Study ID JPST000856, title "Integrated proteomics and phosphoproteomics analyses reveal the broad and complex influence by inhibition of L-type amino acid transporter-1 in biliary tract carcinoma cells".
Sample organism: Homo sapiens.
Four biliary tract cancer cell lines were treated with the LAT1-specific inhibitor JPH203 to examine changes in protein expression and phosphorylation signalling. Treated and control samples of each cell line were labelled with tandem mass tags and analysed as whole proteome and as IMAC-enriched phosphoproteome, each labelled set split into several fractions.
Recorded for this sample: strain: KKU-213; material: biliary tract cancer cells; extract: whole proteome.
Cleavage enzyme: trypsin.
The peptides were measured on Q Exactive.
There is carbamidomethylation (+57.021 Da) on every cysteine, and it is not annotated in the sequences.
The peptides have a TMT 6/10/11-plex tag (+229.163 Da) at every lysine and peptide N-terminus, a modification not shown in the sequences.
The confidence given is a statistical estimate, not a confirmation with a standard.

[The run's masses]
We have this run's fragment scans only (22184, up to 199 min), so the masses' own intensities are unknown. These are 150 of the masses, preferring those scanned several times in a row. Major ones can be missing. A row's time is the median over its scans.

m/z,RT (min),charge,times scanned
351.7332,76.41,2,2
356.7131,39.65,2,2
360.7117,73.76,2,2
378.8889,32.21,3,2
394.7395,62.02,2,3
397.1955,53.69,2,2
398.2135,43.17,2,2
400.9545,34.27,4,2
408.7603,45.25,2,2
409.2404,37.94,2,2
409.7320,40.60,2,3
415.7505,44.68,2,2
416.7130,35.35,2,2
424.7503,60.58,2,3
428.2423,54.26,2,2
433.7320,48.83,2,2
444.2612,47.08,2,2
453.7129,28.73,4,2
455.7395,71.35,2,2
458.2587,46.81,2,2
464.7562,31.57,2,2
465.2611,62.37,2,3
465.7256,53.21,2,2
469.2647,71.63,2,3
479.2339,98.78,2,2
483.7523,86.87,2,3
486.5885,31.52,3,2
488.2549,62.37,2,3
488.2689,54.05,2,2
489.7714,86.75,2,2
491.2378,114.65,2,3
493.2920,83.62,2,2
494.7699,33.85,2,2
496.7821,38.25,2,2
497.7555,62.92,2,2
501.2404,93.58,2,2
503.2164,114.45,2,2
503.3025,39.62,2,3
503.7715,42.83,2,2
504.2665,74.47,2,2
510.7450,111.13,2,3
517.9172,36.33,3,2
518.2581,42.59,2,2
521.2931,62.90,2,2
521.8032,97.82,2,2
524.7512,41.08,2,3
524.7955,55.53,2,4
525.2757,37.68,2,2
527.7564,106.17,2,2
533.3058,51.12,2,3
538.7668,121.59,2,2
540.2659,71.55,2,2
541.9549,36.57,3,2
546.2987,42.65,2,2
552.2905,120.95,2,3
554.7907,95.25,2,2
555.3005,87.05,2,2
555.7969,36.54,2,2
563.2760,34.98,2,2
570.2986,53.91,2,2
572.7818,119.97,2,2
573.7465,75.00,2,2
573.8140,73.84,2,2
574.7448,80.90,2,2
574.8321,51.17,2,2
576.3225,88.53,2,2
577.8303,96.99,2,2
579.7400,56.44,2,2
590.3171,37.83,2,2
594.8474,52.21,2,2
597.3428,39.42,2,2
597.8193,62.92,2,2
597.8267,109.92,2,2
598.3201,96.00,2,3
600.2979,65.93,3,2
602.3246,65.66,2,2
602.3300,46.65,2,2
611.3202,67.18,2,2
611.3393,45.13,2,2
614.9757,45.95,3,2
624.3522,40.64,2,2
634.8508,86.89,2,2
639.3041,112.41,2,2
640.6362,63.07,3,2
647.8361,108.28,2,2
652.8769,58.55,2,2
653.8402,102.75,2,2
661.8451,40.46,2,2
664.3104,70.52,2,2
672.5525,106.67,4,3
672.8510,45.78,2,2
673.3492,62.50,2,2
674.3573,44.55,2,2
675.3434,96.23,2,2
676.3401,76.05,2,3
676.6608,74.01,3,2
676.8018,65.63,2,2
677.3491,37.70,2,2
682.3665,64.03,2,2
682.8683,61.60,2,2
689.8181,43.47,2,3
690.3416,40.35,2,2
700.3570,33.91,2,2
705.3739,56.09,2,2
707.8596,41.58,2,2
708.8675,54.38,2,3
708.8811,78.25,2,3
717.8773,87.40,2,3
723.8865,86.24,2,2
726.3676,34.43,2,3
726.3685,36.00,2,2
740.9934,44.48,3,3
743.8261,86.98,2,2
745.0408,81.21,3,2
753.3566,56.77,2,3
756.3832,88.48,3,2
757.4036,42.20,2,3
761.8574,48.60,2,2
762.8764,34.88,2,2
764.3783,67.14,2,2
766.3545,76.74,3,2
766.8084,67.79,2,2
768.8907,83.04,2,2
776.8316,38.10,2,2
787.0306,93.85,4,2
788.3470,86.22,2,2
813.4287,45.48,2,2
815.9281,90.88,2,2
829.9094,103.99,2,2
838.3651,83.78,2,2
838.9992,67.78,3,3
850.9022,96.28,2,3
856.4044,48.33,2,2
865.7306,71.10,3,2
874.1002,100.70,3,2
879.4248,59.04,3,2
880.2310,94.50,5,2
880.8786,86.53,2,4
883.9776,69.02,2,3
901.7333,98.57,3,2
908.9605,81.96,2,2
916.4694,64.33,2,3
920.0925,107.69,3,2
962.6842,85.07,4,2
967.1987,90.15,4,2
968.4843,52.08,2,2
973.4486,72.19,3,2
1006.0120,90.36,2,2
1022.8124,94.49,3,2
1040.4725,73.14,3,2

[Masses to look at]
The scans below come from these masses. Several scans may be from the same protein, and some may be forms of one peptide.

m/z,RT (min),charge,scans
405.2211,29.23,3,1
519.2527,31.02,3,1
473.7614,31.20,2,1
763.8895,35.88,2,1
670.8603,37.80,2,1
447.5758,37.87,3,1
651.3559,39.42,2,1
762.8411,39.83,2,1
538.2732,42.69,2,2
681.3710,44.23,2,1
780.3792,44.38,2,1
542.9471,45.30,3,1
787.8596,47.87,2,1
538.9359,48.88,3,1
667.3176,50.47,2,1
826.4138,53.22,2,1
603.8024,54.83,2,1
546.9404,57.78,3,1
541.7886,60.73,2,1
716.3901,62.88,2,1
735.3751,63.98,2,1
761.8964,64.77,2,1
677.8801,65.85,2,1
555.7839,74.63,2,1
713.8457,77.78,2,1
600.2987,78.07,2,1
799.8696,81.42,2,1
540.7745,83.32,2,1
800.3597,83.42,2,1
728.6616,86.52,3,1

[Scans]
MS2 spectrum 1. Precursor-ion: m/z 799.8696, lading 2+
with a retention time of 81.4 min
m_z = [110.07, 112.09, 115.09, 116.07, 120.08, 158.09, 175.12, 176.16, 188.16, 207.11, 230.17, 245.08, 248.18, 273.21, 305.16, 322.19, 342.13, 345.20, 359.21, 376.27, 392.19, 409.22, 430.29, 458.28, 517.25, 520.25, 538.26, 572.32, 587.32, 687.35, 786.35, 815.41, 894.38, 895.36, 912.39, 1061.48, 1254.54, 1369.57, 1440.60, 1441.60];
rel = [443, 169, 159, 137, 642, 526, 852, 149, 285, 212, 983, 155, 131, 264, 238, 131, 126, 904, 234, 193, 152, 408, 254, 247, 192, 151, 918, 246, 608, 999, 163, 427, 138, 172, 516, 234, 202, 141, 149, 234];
Best match: DINDQMDESFR (99%)
Source protein: Pleckstrin homology-like domain family B member 2 (PHLDB2, Q86SQ0)
Fragment assignments: 175.12 y1; 322.19 y2; 409.22 y3; 538.26 y4; 912.39 y7; 1254.54 y10; 345.20 b1; 458.28 b2; 572.32 b3; 687.35 b4; 815.41 b5; 1061.48 b7; 158.09 y1-NH3; 305.16 y2-NH3; 392.19 y3-NH3; 520.25 y4-H2O; 894.38 y7-H2O; 895.36 y7-NH3; 430.29 a2; 245.08 int(DE); 112.09 R-NH3 immonium; 120.08 F immonium; 230.17 tag ion

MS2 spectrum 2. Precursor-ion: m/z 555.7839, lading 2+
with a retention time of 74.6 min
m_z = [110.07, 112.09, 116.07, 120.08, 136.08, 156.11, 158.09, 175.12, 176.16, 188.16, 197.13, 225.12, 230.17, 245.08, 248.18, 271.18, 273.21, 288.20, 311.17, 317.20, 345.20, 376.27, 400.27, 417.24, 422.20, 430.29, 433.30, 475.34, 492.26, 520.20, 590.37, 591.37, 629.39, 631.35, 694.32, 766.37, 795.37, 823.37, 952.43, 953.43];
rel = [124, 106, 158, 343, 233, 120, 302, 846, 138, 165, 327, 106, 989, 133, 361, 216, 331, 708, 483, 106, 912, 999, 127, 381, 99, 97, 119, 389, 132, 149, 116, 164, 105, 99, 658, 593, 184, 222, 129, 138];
Best match: N[Deamidated]FSDEIR (99%)
Source protein: Nuclear pore complex protein Nup93 (NUP93, Q8N1F7)
Fragment assignments: 175.12 y1; 288.20 y2; 417.24 y3; 766.37 y6; 345.20 b1; 492.26 b2; 694.32 b4; 823.37 b5; 158.09 y1-NH3; 271.18 y2-NH3; 317.20 a1; 795.37 a5; 245.08 int(DE); 112.09 R-NH3 immonium; 120.08 F immonium; 230.17 tag ion

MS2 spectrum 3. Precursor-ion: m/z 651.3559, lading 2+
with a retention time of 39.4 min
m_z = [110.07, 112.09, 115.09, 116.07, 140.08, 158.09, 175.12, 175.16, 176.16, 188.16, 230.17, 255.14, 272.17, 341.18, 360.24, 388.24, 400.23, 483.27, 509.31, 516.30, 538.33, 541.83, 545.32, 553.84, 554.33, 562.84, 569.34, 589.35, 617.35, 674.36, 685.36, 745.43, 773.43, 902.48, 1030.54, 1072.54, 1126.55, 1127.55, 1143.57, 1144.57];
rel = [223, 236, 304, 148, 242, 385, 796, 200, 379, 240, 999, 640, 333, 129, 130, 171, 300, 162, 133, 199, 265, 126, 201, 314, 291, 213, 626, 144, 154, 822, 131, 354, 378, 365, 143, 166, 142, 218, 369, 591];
Best match: GTQTGVEQPR (99%)
Source protein: Msx2-interacting protein (SPEN, Q96T58)
Fragment assignments: 175.12 y1; 272.17 y2; 400.23 y3; 685.36 y6; 388.24 b2; 516.30 b3; 617.35 b4; 674.36 b5; 773.43 b6; 902.48 b7; 1030.54 b8; 158.09 y1-NH3; 255.14 y2-NH3; 360.24 a2; 589.35 a4; 745.43 a6; 112.09 R-NH3 immonium; 230.17 tag ion

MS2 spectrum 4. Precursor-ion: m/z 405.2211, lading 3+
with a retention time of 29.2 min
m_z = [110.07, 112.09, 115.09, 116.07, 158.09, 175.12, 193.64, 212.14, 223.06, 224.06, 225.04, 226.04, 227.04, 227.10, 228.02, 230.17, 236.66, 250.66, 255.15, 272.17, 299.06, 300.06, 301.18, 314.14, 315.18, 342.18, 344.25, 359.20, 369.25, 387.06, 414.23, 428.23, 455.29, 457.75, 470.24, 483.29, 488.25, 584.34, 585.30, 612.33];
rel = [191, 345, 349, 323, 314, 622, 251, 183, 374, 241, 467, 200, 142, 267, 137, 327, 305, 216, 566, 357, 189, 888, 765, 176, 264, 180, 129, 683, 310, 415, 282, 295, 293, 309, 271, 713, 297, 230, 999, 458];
Best match: RNEPESPR (99%)
Source protein: Pre-mRNA-splicing factor ATP-dependent RNA helicase PRP16 (DHX38, Q92620)
Fragment assignments: 175.12 y1; 272.17 y2; 359.20 y3; 488.25 y4; 585.30 y5; 193.64 b1^2+; 250.66 b2^2+; 315.18 b3^2+; 428.23 b5^2+; 158.09 y1-NH3; 255.15 y2-NH3; 342.18 y3-NH3; 470.24 y4-H2O; 483.29 b2-NH3; 612.33 b3-NH3; 227.10 int(EP); 314.14 int(PES); 112.09 R-NH3 immonium; 230.17 tag ion

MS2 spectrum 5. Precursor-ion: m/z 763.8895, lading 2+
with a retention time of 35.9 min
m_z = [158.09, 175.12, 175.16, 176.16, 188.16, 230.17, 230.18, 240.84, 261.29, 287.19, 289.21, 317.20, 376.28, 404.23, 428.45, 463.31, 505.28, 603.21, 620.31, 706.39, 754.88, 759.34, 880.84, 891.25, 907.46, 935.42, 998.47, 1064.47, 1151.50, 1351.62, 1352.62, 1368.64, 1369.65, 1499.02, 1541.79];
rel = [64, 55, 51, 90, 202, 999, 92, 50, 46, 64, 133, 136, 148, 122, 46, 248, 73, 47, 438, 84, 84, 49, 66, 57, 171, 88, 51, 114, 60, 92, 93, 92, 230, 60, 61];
Best match: SSTDSNNESK (99%)
Source protein: Carboxypeptidase D (CPD, O75976)
Fragment assignments: 376.28 y1; 463.31 y2; 706.39 y4; 907.46 y6; 317.20 b1; 404.23 b2; 505.28 b3; 620.31 b4; 935.42 b7; 1064.47 b8; 1151.50 b9; 289.21 a1; 754.88 precursor-H2O^2+; 230.17 tag ion

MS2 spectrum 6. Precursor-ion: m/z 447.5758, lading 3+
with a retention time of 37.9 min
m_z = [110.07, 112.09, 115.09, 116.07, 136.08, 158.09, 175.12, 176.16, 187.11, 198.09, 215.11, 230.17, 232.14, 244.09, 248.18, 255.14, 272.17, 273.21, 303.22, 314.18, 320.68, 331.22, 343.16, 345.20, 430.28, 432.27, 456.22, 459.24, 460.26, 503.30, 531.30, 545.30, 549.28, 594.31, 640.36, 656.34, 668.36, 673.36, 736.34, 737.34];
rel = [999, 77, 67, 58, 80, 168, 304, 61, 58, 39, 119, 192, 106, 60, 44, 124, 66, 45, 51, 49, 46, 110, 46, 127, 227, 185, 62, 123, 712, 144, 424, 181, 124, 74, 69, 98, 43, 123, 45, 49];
Best match: TEAHQDVVGR (99%)
Source protein: RNA cytidine acetyltransferase (NAT10, Q9H0A0)
Fragment assignments: 175.12 y1; 232.14 y2; 430.28 y4; 545.30 y5; 673.36 y6; 331.22 b1; 460.26 b2; 531.30 b3; 668.36 b4; 456.22 b6^2+; 158.09 y1-NH3; 215.11 y2-NH3; 314.18 y3-NH3; 656.34 y6-NH3; 303.22 a1; 432.27 a2; 503.30 a3; 640.36 a4; 244.09 int(QD); 343.16 int(QDV); 110.07 H immonium; 112.09 R-NH3 immonium; 230.17 tag ion

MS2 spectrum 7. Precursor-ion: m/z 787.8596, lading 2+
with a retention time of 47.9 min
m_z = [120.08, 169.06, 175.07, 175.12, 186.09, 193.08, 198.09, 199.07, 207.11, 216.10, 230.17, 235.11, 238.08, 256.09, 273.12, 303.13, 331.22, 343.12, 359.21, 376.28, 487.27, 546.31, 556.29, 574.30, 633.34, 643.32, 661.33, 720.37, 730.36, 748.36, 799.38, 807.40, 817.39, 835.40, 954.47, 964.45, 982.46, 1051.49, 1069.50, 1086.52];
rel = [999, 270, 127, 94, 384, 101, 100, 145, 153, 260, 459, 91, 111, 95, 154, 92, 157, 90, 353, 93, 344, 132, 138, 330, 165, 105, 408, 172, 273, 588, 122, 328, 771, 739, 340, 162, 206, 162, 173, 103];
Best match: EQSSSSFSQGQSS (99%)
Source protein: Keratin, type I cytoskeletal 16 (KRT16, P08779) (or a close relative), a common contaminant
Fragment assignments: 193.08 y2; 359.21 b1; 487.27 b2; 574.30 b3; 661.33 b4; 748.36 b5; 835.40 b6; 982.46 b7; 1069.50 b8; 175.07 y2-H2O; 303.13 y3-H2O; 556.29 b3-H2O; 643.32 b4-H2O; 730.36 b5-H2O; 817.39 b6-H2O; 964.45 b7-H2O; 1051.49 b8-H2O; 331.22 a1; 546.31 a3; 633.34 a4; 720.37 a5; 807.40 a6; 954.47 a7; 186.09 int(QG); 198.09 int(QS-H2O); 207.11 int(SF-CO); 216.10 int(QS); 235.11 int(SF); 273.12 int(SQG); 120.08 F immonium; 230.17 tag ion

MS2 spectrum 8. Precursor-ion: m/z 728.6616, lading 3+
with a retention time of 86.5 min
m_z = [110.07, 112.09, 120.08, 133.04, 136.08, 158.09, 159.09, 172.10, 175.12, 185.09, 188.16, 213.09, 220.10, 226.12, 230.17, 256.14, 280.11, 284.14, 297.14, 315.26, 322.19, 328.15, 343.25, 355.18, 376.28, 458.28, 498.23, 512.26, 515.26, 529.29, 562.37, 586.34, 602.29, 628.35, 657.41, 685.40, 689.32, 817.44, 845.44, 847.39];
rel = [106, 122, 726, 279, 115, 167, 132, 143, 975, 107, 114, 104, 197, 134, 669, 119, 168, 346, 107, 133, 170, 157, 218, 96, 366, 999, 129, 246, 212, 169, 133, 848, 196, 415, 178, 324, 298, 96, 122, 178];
Best match: LN[Deamidated]QVCFDDDGTSSPQDR (98%)
Source protein: Nuclear pore complex protein Nup93 (NUP93, Q8N1F7)
Fragment assignments: 175.12 y1; 515.26 y4; 602.29 y5; 689.32 y6; 847.39 y8; 343.25 b1; 458.28 b2; 586.34 b3; 685.40 b4; 845.44 b5; 158.09 y1-NH3; 498.23 y4-NH3; 315.26 a1; 657.41 a4; 817.44 a5; 185.09 int(SP); 226.12 int(PQ); 112.09 R-NH3 immonium; 120.08 F immonium; 133.04 C(cam) immonium; 230.17 tag ion

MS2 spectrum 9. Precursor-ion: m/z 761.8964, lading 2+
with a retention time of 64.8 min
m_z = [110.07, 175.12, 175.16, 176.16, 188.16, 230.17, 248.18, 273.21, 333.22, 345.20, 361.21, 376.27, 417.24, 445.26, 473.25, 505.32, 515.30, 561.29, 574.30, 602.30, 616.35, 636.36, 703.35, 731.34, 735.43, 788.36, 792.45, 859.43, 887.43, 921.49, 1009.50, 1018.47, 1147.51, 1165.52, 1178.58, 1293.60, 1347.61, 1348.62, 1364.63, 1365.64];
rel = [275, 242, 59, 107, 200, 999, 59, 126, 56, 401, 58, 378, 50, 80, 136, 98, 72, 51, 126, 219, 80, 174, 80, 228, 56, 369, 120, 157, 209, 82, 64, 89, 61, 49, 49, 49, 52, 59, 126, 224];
Best match: DQEEGVMEK (99%)
Source protein: Metal cation symporter ZIP14 (SLC39A14, Q15043)
Fragment assignments: 376.27 y1; 505.32 y2; 636.36 y3; 735.43 y4; 792.45 y5; 921.49 y6; 1178.58 y8; 345.20 b1; 473.25 b2; 602.30 b3; 731.34 b4; 788.36 b5; 887.43 b6; 1018.47 b7; 1147.51 b8; 445.26 a2; 574.30 a3; 703.35 a4; 859.43 a6; 230.17 tag ion

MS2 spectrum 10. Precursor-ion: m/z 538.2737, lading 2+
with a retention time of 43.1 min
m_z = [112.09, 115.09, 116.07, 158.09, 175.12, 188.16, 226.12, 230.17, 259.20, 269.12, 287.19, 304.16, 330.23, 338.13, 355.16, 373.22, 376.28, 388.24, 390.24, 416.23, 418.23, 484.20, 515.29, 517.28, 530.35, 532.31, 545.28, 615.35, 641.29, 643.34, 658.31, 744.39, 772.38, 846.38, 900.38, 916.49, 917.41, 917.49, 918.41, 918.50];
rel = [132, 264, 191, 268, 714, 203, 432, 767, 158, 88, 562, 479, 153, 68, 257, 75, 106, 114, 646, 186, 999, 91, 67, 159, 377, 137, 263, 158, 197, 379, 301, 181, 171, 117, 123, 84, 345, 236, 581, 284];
Best match: GMPQEER (99%)
Source protein: Spliceosome RNA helicase DDX39B (DDX39B, Q13838)
Fragment assignments: 175.12 y1; 304.16 y2; 658.31 y5; 287.19 b1; 418.23 b2; 515.29 b3; 643.34 b4; 772.38 b5; 158.09 y1-NH3; 641.29 y5-NH3; 259.20 a1; 390.24 a2; 615.35 a4; 744.39 a5; 226.12 int(PQ); 355.16 int(PQE); 484.20 int(PQEE); 112.09 R-NH3 immonium; 230.17 tag ion

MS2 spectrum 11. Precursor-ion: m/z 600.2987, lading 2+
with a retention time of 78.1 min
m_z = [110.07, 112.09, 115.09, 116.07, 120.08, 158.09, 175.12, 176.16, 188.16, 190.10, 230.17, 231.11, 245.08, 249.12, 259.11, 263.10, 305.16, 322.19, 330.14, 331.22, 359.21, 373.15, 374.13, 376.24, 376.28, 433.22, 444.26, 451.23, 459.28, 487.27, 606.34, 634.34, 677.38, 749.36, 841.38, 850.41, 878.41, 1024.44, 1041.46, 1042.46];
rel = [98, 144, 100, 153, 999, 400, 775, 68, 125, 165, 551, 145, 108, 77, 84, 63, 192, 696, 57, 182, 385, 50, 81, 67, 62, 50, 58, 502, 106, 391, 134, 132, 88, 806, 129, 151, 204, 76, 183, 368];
Best match: EQFN[Deamidated]EFR (99%)
Source protein: Reticulocalbin-1 (RCN1, Q15293)
Fragment assignments: 175.12 y1; 322.19 y2; 451.23 y3; 841.38 y6; 359.21 b1; 487.27 b2; 634.34 b3; 749.36 b4; 878.41 b5; 158.09 y1-NH3; 305.16 y2-NH3; 433.22 y3-H2O; 331.22 a1; 459.28 a2; 606.34 a3; 850.41 a5; 245.08 int(N[Deamidated]E); 263.10 int(FN[Deamidated]); 112.09 R-NH3 immonium; 120.08 F immonium; 230.17 tag ion

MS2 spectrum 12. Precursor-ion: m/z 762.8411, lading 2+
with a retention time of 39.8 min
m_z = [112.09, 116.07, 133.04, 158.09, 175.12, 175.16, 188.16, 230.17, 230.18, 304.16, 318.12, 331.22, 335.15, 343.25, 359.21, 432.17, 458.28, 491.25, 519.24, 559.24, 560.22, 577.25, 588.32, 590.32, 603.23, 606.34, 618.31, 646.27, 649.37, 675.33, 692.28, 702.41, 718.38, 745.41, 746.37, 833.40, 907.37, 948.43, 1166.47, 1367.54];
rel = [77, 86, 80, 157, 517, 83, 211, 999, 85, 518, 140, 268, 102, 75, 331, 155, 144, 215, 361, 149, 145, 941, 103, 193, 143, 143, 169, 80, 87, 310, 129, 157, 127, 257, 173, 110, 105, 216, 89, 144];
Best match: ECVGASN[Deamidated]QNCR (99%)
Source protein: Acetyl-coenzyme A transporter 1 (SLC33A1, O00400)
Fragment assignments: 175.12 y1; 335.15 y2; 577.25 y4; 692.28 y5; 907.37 y8; 1166.47 y10; 359.21 b1; 519.24 b2; 618.31 b3; 675.33 b4; 746.37 b5; 833.40 b6; 948.43 b7; 158.09 y1-NH3; 318.12 y2-NH3; 432.17 y3-NH3; 559.24 y4-H2O; 560.22 y4-NH3; 331.22 a1; 491.25 a2; 590.32 a3; 718.38 a5; 112.09 R-NH3 immonium; 133.04 C(cam) immonium; 230.17 tag ion

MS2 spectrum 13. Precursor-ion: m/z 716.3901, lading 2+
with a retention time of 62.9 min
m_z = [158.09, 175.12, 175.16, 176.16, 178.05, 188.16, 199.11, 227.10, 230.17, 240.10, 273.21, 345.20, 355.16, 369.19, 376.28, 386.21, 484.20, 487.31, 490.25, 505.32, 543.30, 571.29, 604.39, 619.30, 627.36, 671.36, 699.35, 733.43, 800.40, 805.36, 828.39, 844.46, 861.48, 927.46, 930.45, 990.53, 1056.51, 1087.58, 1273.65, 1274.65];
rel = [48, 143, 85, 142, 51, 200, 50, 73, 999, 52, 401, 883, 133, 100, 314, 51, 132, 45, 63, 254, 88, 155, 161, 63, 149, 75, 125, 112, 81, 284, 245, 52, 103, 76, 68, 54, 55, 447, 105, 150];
Best match: DPEQEVEK (99%)
Source protein: Serrate RNA effector molecule homolog (SRRT, Q9BXP5)
Fragment assignments: 376.28 y1; 505.32 y2; 604.39 y3; 733.43 y4; 861.48 y5; 990.53 y6; 1087.58 y7; 345.20 b1; 571.29 b3; 699.35 b4; 828.39 b5; 927.46 b6; 1056.51 b7; 487.31 y2-H2O; 844.46 y5-NH3; 543.30 a3; 671.36 a4; 800.40 a5; 199.11 int(PE-CO); 227.10 int(PE); 355.16 int(PEQ); 484.20 int(PEQE); 230.17 tag ion

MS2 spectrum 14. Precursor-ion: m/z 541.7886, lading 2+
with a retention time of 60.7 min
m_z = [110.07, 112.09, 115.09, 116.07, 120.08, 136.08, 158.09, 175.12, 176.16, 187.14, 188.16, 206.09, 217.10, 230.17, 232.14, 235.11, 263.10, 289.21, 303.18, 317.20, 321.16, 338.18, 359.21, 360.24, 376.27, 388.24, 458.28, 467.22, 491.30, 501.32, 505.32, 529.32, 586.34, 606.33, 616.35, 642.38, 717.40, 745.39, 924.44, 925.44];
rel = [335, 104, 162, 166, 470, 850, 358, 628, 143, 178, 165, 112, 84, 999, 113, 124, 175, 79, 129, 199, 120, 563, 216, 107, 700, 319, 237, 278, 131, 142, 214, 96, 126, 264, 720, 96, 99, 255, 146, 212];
Best match: SALDEYR (99%)
Source protein: Active regulator of SIRT1 (RPS19BP1, Q86WX3)
Fragment assignments: 175.12 y1; 338.18 y2; 467.22 y3; 317.20 b1; 388.24 b2; 501.32 b3; 616.35 b4; 745.39 b5; 158.09 y1-NH3; 321.16 y2-NH3; 289.21 a1; 360.24 a2; 717.40 a5; 112.09 R-NH3 immonium; 136.08 Y immonium; 230.17 tag ion

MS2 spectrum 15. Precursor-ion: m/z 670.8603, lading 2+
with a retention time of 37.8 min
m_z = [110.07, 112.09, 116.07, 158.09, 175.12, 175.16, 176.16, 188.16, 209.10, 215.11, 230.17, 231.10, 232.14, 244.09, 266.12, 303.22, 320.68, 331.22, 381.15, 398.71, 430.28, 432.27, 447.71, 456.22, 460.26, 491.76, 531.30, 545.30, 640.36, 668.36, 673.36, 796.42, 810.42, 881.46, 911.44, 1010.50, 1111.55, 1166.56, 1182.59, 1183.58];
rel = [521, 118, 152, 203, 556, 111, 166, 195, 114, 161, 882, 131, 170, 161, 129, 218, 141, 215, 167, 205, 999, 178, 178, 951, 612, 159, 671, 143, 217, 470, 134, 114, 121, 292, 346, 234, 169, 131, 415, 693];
Same neutral mass as scan 6, at another charge and at about the same time. The peaks in common include scan 6's b3, b4, b6^2+, y1, y2, y4, y5 and y6.
Best match: TEAHQDVVGR (99%)
Source protein: RNA cytidine acetyltransferase (NAT10, Q9H0A0)
Fragment assignments: 175.12 y1; 232.14 y2; 430.28 y4; 545.30 y5; 673.36 y6; 810.42 y7; 881.46 y8; 331.22 b1; 460.26 b2; 531.30 b3; 668.36 b4; 796.42 b5; 398.71 b5^2+; 911.44 b6; 456.22 b6^2+; 1010.50 b7; 158.09 y1-NH3; 215.11 y2-NH3; 447.71 b6-NH3^2+; 303.22 a1; 432.27 a2; 640.36 a4; 209.10 int(AH); 244.09 int(QD); 266.12 int(HQ); 381.15 int(HQD); 110.07 H immonium; 112.09 R-NH3 immonium; 230.17 tag ion

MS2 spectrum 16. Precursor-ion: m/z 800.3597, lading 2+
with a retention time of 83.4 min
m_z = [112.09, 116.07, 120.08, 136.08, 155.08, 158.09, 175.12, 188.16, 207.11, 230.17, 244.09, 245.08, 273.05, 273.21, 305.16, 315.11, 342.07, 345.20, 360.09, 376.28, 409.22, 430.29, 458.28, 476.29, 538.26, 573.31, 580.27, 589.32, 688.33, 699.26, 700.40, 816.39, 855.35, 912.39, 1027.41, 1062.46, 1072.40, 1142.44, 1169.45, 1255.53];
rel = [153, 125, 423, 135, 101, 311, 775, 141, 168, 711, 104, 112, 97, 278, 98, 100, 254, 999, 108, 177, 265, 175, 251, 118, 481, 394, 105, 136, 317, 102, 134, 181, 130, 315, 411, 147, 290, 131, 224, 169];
Relative to scan 1, the neutral mass is about 0.98 Da heavier. Shared peaks include that scan's b1, b2, y1, y3, y4 and y7. Moved by the same mass: that scan's b3 to 573.31, b4 to 688.33, b5 to 816.39, b7 to 1062.46, y10 to 1255.53.
Best match: DIN[Deamidated]DQMDESFR (99%)
Source protein: Pleckstrin homology-like domain family B member 2 (PHLDB2, Q86SQ0)
Fragment assignments: 175.12 y1; 409.22 y3; 538.26 y4; 912.39 y7; 1027.41 y8; 1142.44 y9; 1255.53 y10; 345.20 b1; 458.28 b2; 573.31 b3; 688.33 b4; 816.39 b5; 1062.46 b7; 158.09 y1-NH3; 305.16 y2-NH3; 430.29 a2; 244.09 int(DQ); 245.08 int(DE); 112.09 R-NH3 immonium; 120.08 F immonium; 230.17 tag ion

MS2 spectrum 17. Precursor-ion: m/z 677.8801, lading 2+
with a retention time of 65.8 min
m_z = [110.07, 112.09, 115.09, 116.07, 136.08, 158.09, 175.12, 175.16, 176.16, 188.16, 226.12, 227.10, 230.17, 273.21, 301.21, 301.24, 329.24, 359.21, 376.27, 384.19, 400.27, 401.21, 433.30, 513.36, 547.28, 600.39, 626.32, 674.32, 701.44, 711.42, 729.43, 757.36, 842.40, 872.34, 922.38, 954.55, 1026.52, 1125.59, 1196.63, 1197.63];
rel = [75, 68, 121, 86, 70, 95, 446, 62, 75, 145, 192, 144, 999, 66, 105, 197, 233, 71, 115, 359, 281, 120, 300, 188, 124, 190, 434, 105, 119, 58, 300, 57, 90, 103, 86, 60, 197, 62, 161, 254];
Best match: VALSEPQPER (99%)
Source protein: Serrate RNA effector molecule homolog (SRRT, Q9BXP5)
Fragment assignments: 175.12 y1; 401.21 y3; 626.32 y5; 842.40 y7; 1026.52 y9; 329.24 b1; 400.27 b2; 513.36 b3; 600.39 b4; 729.43 b5; 954.55 b7; 158.09 y1-NH3; 384.19 y3-NH3; 711.42 b5-H2O; 301.24 a1; 701.44 a5; 226.12 int(PQ); 227.10 int(EP); 112.09 R-NH3 immonium; 230.17 tag ion

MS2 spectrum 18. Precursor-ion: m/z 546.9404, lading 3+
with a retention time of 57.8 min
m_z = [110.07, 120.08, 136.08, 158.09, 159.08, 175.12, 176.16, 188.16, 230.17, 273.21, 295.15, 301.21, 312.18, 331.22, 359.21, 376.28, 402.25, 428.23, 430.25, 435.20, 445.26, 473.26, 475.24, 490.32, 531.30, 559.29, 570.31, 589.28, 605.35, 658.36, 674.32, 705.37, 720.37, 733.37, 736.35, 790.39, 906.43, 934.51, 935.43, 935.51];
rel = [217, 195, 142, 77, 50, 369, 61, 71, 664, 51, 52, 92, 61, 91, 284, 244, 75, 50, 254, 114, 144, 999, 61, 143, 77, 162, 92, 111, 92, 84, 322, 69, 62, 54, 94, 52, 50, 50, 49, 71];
Best match: ENPYGEDDNK (99%)
Source protein: Integrator complex subunit 14 (INTS14, Q96SY0)
Fragment assignments: 376.28 y1; 490.32 y2; 605.35 y3; 720.37 y4; 906.43 y6; 359.21 b1; 473.26 b2; 570.31 b3; 733.37 b4; 790.39 b5; 331.22 a1; 445.26 a2; 705.37 a4; 136.08 Y immonium; 230.17 tag ion
Probable second peptide in the scan: AEEDTQFNYHR, 3+, precursor 546.93. Ions: 175.12 y1; 312.18 y2; 430.25 b2; 475.24 y3; 559.29 b3; 589.28 y4; 674.32 b4; 736.35 y5

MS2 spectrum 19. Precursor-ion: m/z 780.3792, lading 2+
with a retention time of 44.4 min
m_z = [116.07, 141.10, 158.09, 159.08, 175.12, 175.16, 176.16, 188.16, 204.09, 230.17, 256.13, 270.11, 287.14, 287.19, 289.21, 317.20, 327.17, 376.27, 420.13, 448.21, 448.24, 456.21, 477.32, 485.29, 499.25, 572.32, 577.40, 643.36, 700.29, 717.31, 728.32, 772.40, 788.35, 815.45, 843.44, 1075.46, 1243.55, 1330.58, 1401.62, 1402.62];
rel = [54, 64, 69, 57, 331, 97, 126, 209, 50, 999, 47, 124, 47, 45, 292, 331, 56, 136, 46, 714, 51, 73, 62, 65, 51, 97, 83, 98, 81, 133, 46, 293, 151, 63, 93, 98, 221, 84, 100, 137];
Best match: SPASAEAPGDSGER (99%)
Source protein: Zinc finger protein 511 (ZNF511, Q8NB15)
Fragment assignments: 175.12 y1; 448.21 y4; 717.31 y7; 788.35 y8; 1075.46 y11; 1243.55 y13; 317.20 b1; 485.29 b3; 572.32 b4; 643.36 b5; 772.40 b6; 843.44 b7; 158.09 y1-NH3; 287.14 y2-NH3; 700.29 y7-NH3; 289.21 a1; 815.45 a7; 159.08 int(AS); 256.13 int(PAS); 270.11 int(PGD); 327.17 int(PASA); 456.21 int(PASAE); 230.17 tag ion

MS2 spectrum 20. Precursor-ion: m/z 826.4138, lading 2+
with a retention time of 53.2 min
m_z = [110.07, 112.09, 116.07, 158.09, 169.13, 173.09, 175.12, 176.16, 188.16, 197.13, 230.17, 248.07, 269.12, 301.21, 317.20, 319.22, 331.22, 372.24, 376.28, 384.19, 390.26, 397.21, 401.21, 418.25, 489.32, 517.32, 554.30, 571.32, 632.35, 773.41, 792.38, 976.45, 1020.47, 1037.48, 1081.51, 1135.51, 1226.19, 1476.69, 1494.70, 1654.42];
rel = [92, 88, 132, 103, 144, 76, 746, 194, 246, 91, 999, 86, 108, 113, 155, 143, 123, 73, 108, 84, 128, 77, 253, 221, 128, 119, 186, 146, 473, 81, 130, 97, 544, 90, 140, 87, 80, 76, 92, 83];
Best match: STVN[Deamidated]CSTTPVAER (99%)
Source protein: Nuclear pore complex protein Nup88 (NUP88, Q99567)
Fragment assignments: 175.12 y1; 571.32 y5; 773.41 y7; 1020.47 y9; 1135.51 y10; 317.20 b1; 418.25 b2; 517.32 b3; 632.35 b4; 792.38 b5; 1081.51 b8; 158.09 y1-NH3; 554.30 y5-NH3; 390.26 a2; 489.32 a3; 169.13 int(PV-CO); 197.13 int(PV); 248.07 int(CS); 397.21 int(PVAE); 112.09 R-NH3 immonium; 230.17 tag ion

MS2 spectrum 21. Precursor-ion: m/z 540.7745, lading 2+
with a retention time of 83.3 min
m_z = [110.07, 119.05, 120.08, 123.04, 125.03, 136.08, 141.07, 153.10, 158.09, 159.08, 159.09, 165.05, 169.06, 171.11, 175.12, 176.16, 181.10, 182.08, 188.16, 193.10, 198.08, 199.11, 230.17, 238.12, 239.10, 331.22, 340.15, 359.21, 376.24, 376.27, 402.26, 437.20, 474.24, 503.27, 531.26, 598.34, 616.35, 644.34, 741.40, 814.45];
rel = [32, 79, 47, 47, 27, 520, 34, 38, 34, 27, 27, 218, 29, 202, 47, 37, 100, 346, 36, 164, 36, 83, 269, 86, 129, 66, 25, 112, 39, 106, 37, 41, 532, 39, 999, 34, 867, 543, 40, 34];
Best match: EDGLPTGY (99%)
Source protein: Peptidyl-prolyl cis-trans isomerase FKBP10 (FKBP10, Q96AY3)
Fragment assignments: 182.08 y1; 239.10 y2; 340.15 y3; 437.20 y4; 359.21 b1; 474.24 b2; 531.26 b3; 644.34 b4; 741.40 b5; 331.22 a1; 503.27 a3; 616.35 a4; 141.07 int(TG-H2O); 159.08 int(TG); 171.11 int(GL); 181.10 int(PT-H2O); 199.11 int(PT); 136.08 Y immonium; 230.17 tag ion

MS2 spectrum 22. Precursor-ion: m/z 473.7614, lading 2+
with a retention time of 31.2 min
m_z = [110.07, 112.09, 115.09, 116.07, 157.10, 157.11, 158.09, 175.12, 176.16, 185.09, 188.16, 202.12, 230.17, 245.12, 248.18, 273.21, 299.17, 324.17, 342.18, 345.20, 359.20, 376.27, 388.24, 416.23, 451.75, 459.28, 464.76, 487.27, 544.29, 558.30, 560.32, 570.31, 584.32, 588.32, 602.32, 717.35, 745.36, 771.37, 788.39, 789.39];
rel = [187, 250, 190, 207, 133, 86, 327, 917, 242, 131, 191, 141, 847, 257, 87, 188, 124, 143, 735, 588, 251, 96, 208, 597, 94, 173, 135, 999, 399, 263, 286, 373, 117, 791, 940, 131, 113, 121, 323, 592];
Best match: DAATPSR (95%)
Source protein: Pre-mRNA-splicing factor ATP-dependent RNA helicase PRP16 (DHX38, Q92620)
Fragment assignments: 175.12 y1; 359.20 y3; 602.32 y6; 345.20 b1; 416.23 b2; 487.27 b3; 588.32 b4; 157.11 y1-H2O; 158.09 y1-NH3; 245.12 y2-NH3; 342.18 y3-NH3; 584.32 y6-H2O; 570.31 b4-H2O; 388.24 a2; 459.28 a3; 560.32 a4; 464.76 precursor-H2O^2+; 157.10 int(PS-CO); 185.09 int(PS); 112.09 R-NH3 immonium; 230.17 tag ion

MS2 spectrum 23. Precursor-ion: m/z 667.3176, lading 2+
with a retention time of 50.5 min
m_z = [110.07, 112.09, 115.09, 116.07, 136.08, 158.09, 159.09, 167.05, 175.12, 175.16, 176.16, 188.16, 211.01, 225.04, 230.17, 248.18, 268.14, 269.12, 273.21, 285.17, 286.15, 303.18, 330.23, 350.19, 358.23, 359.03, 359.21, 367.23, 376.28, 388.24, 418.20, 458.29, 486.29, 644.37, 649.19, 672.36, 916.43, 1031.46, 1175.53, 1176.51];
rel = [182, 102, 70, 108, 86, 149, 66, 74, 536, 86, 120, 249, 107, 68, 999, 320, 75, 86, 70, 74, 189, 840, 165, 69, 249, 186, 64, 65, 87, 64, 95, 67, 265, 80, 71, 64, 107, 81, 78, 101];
Best match: QQWEDDQR (99%)
Source protein: Pre-mRNA-splicing factor ATP-dependent RNA helicase PRP16 (DHX38, Q92620)
Fragment assignments: 175.12 y1; 303.18 y2; 418.20 y3; 358.23 b1; 486.29 b2; 672.36 b3; 916.43 b5; 1031.46 b6; 158.09 y1-NH3; 285.17 y2-H2O; 286.15 y2-NH3; 330.23 a1; 458.29 a2; 644.37 a3; 112.09 R-NH3 immonium; 159.09 W immonium; 230.17 tag ion

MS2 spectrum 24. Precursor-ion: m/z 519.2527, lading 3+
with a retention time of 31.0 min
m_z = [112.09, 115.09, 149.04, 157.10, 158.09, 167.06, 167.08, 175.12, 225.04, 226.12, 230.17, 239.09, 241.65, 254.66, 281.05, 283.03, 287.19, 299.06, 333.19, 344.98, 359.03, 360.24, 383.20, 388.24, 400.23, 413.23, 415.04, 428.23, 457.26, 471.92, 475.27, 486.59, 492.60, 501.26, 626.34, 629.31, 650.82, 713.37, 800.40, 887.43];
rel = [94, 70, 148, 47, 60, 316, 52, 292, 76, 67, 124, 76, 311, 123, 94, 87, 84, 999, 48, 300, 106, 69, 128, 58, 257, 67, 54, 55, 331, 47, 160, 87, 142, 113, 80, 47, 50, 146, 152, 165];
Best match: GTS[Phospho]PSSSSRPQR (85%); alternatively anything else (15%)
Source protein: Nuclear pore complex protein Nup93 (NUP93, Q8N1F7)
Fragment assignments: 175.12 y1; 400.23 y3; 501.26 y9^2+; 287.19 b1; 388.24 b2; 158.09 y1-NH3; 383.20 y3-NH3; 626.34 y5-NH3; 713.37 y6-NH3; 800.40 y7-NH3; 887.43 y8-NH3; 457.26 b3-H3PO4; 360.24 a2; 486.59 precursor-H3PO4^3+; 112.09 R-NH3 immonium; 230.17 tag ion

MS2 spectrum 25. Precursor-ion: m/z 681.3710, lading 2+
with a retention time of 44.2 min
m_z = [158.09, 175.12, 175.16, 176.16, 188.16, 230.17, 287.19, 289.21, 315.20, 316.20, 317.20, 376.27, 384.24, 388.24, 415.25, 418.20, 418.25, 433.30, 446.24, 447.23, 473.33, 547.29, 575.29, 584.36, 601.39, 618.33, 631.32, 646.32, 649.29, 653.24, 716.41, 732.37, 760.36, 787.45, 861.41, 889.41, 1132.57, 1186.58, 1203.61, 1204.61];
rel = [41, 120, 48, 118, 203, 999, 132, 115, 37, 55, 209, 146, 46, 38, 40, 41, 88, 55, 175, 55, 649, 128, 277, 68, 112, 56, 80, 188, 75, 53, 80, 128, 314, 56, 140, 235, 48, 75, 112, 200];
Best match: SEEANEPK (99%)
Source protein: Msx2-interacting protein (SPEN, Q96T58)
Fragment assignments: 376.27 y1; 473.33 y2; 716.41 y4; 787.45 y5; 317.20 b1; 446.24 b2; 575.29 b3; 646.32 b4; 760.36 b5; 889.41 b6; 584.36 y3-H2O; 289.21 a1; 418.25 a2; 547.29 a3; 618.33 a4; 732.37 a5; 861.41 a6; 230.17 tag ion

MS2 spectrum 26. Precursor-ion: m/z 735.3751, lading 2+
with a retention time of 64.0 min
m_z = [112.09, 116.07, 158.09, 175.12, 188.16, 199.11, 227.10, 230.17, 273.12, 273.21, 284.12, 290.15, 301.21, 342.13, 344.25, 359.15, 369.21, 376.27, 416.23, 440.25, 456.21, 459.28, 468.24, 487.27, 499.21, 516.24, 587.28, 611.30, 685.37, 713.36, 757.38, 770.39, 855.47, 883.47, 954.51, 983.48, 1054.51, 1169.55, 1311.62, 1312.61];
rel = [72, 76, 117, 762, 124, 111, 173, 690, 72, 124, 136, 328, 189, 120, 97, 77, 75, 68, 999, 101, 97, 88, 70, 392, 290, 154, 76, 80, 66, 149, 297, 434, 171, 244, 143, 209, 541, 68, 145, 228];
Best match: ADAPEGLAPEDR (99%)
Source protein: Msx2-interacting protein (SPEN, Q96T58)
Fragment assignments: 175.12 y1; 290.15 y2; 516.24 y4; 587.28 y5; 757.38 y7; 983.48 y9; 1054.51 y10; 1169.55 y11; 301.21 b1; 416.23 b2; 487.27 b3; 713.36 b5; 770.39 b6; 883.47 b7; 954.51 b8; 158.09 y1-NH3; 273.12 y2-NH3; 499.21 y4-NH3; 273.21 a1; 459.28 a3; 685.37 a5; 855.47 a7; 199.11 int(PE-CO); 227.10 int(PE); 284.12 int(DAP); 342.13 int(PED); 468.24 int(PEGLA); 112.09 R-NH3 immonium; 230.17 tag ion

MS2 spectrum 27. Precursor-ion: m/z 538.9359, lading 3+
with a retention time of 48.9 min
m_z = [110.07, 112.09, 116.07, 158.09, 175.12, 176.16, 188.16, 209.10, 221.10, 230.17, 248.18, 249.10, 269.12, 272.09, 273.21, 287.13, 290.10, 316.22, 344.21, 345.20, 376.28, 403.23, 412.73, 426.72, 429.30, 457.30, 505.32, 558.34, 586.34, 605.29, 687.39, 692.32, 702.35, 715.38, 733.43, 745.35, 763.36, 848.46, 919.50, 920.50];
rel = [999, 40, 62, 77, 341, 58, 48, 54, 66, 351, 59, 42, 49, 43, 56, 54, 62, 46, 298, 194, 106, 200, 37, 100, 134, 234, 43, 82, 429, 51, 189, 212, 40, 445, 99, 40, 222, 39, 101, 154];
Best match: NIEEHASSDVER (99%)
Source protein: Ras-related protein Rab-8B (RAB8B, Q92930)
Fragment assignments: 175.12 y1; 403.23 y3; 605.29 y5; 692.32 y6; 763.36 y7; 344.21 b1; 457.30 b2; 586.34 b3; 715.38 b4; 426.72 b5^2+; 158.09 y1-NH3; 287.13 y2-NH3; 745.35 y7-H2O; 316.22 a1; 429.30 a2; 558.34 a3; 687.39 a4; 209.10 int(HA); 272.09 int(SSD-H2O); 290.10 int(SSD); 110.07 H immonium; 112.09 R-NH3 immonium; 230.17 tag ion

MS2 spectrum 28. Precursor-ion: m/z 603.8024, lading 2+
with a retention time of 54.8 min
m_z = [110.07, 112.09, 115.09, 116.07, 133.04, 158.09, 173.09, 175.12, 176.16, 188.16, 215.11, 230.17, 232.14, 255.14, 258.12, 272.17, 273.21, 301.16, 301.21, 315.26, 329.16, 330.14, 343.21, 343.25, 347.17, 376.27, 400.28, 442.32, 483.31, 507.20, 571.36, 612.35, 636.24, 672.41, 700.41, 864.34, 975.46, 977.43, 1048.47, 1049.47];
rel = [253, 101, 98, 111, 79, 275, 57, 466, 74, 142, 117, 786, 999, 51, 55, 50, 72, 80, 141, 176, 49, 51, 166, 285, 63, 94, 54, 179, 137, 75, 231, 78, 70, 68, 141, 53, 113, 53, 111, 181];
Best match: LVEECN[Deamidated]GR (99%)
Source protein: Phosphatidylserine lipase ABHD16A (ABHD16A, O95870)
Fragment assignments: 175.12 y1; 232.14 y2; 347.17 y3; 507.20 y4; 636.24 y5; 343.25 b1; 442.32 b2; 571.36 b3; 700.41 b4; 975.46 b6; 158.09 y1-NH3; 215.11 y2-NH3; 329.16 y3-H2O; 330.14 y3-NH3; 315.26 a1; 672.41 a4; 112.09 R-NH3 immonium; 133.04 C(cam) immonium; 230.17 tag ion

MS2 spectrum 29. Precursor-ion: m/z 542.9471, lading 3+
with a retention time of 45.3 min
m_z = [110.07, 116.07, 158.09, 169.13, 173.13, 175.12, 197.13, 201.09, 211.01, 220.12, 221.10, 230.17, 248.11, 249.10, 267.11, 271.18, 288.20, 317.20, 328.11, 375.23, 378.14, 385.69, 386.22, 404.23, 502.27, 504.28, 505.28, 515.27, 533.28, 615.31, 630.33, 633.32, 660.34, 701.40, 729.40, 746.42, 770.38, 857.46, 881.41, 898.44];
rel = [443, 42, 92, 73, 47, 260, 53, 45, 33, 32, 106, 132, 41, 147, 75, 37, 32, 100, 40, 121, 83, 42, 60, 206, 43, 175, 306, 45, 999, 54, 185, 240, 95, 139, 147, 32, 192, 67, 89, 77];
Best match: SSEPVQHEESIR (99%)
Source protein: Tight junction protein 2 (TJP2, Q9UDY2)
Fragment assignments: 175.12 y1; 288.20 y2; 375.23 y3; 504.28 y4; 633.32 y5; 770.38 y6; 385.69 y6^2+; 898.44 y7; 317.20 b1; 404.23 b2; 533.28 b3; 630.33 b4; 729.40 b5; 857.46 b6; 158.09 y1-NH3; 271.18 y2-NH3; 615.31 y5-H2O; 881.41 y7-NH3; 386.22 b2-H2O; 515.27 b3-H2O; 505.28 a3; 701.40 a5; 169.13 int(PV-CO); 197.13 int(PV); 249.10 int(HE-H2O); 267.11 int(HE); 110.07 H immonium; 230.17 tag ion

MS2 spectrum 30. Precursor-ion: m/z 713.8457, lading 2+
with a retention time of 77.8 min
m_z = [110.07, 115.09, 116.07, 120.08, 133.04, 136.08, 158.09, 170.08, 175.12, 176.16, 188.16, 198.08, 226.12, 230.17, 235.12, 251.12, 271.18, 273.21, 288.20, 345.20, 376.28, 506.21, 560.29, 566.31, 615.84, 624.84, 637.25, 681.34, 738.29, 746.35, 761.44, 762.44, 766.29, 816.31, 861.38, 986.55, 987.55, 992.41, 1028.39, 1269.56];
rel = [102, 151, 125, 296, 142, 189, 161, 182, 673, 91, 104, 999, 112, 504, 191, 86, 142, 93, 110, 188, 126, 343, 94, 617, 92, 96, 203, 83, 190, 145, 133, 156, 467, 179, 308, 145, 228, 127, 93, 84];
Best match: DSQGEN[Deamidated]MFLR (99%)
Source protein: Nuclear pore complex protein Nup93 (NUP93, Q8N1F7)
Fragment assignments: 175.12 y1; 288.20 y2; 566.31 y4; 681.34 y5; 345.20 b1; 560.29 b3; 746.35 b5; 861.38 b6; 992.41 b7; 158.09 y1-NH3; 271.18 y2-NH3; 120.08 F immonium; 230.17 tag ion

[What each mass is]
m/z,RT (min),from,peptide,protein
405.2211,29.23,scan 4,RNEPESPR,DHX38
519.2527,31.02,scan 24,GTS[Phospho]PSSSSRPQR,NUP93
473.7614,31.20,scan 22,DAATPSR,DHX38
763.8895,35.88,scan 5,SSTDSNNESK,CPD
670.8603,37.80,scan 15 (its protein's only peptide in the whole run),TEAHQDVVGR,NAT10 (rests on one peptide)
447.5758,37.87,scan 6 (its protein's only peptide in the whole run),TEAHQDVVGR,NAT10 (rests on one peptide)
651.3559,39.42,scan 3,GTQTGVEQPR,SPEN
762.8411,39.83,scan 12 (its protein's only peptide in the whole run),ECVGASN[Deamidated]QNCR,SLC33A1 (rests on one peptide)
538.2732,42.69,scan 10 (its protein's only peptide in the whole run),GMPQEER,DDX39B (rests on one peptide)
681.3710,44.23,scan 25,SEEANEPK,SPEN
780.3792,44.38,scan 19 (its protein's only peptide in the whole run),SPASAEAPGDSGER,ZNF511 (rests on one peptide)
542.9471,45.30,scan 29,SSEPVQHEESIR,TJP2
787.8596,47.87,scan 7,EQSSSSFSQGQSS,"KRT16 (or a close relative), a contaminant"
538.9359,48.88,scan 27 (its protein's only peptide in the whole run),NIEEHASSDVER,RAB8B (rests on one peptide)
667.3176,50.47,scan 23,QQWEDDQR,DHX38
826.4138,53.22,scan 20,STVN[Deamidated]CSTTPVAER,NUP88
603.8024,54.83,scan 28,LVEECN[Deamidated]GR,ABHD16A
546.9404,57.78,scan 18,ENPYGEDDNK,INTS14
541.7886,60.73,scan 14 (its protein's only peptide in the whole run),SALDEYR,RPS19BP1 (rests on one peptide)
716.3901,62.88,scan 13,DPEQEVEK,SRRT
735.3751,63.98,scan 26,ADAPEGLAPEDR,SPEN
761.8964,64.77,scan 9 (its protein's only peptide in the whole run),DQEEGVMEK,SLC39A14 (rests on one peptide)
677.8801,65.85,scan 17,VALSEPQPER,SRRT
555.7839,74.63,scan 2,N[Deamidated]FSDEIR,NUP93
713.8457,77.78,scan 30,DSQGEN[Deamidated]MFLR,NUP93
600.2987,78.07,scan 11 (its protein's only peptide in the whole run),EQFN[Deamidated]EFR,RCN1 (rests on one peptide)
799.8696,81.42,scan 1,DINDQMDESFR,PHLDB2
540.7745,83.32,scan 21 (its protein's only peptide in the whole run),EDGLPTGY,FKBP10 (rests on one peptide)
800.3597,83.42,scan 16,DIN[Deamidated]DQMDESFR,PHLDB2
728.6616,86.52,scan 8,LN[Deamidated]QVCFDDDGTSSPQDR,NUP93

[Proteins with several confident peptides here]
- Scans 2, 8, 24 and 30: 4 peptides of Nuclear pore complex protein Nup93 (NUP93, Q8N1F7). These scans cover residues 418-434, 559-568, 736-742 and 765-776 of its 819 residues.
- Scans 3, 25 and 26: 3 peptides of Msx2-interacting protein (SPEN, Q96T58). These scans cover residues 1766-1773, 2192-2203 and 3394-3403 of its 3664 residues.
- Scans 4, 22 and 23: 3 peptides of Pre-mRNA-splicing factor ATP-dependent RNA helicase PRP16 (DHX38, Q92620). These scans cover residues 194-201, 206-212 and 313-320 of its 1227 residues.
- Scans 13 and 17: 2 peptides of Serrate RNA effector molecule homolog (SRRT, Q9BXP5). These scans cover residues 450-459 and 692-699 of its 876 residues.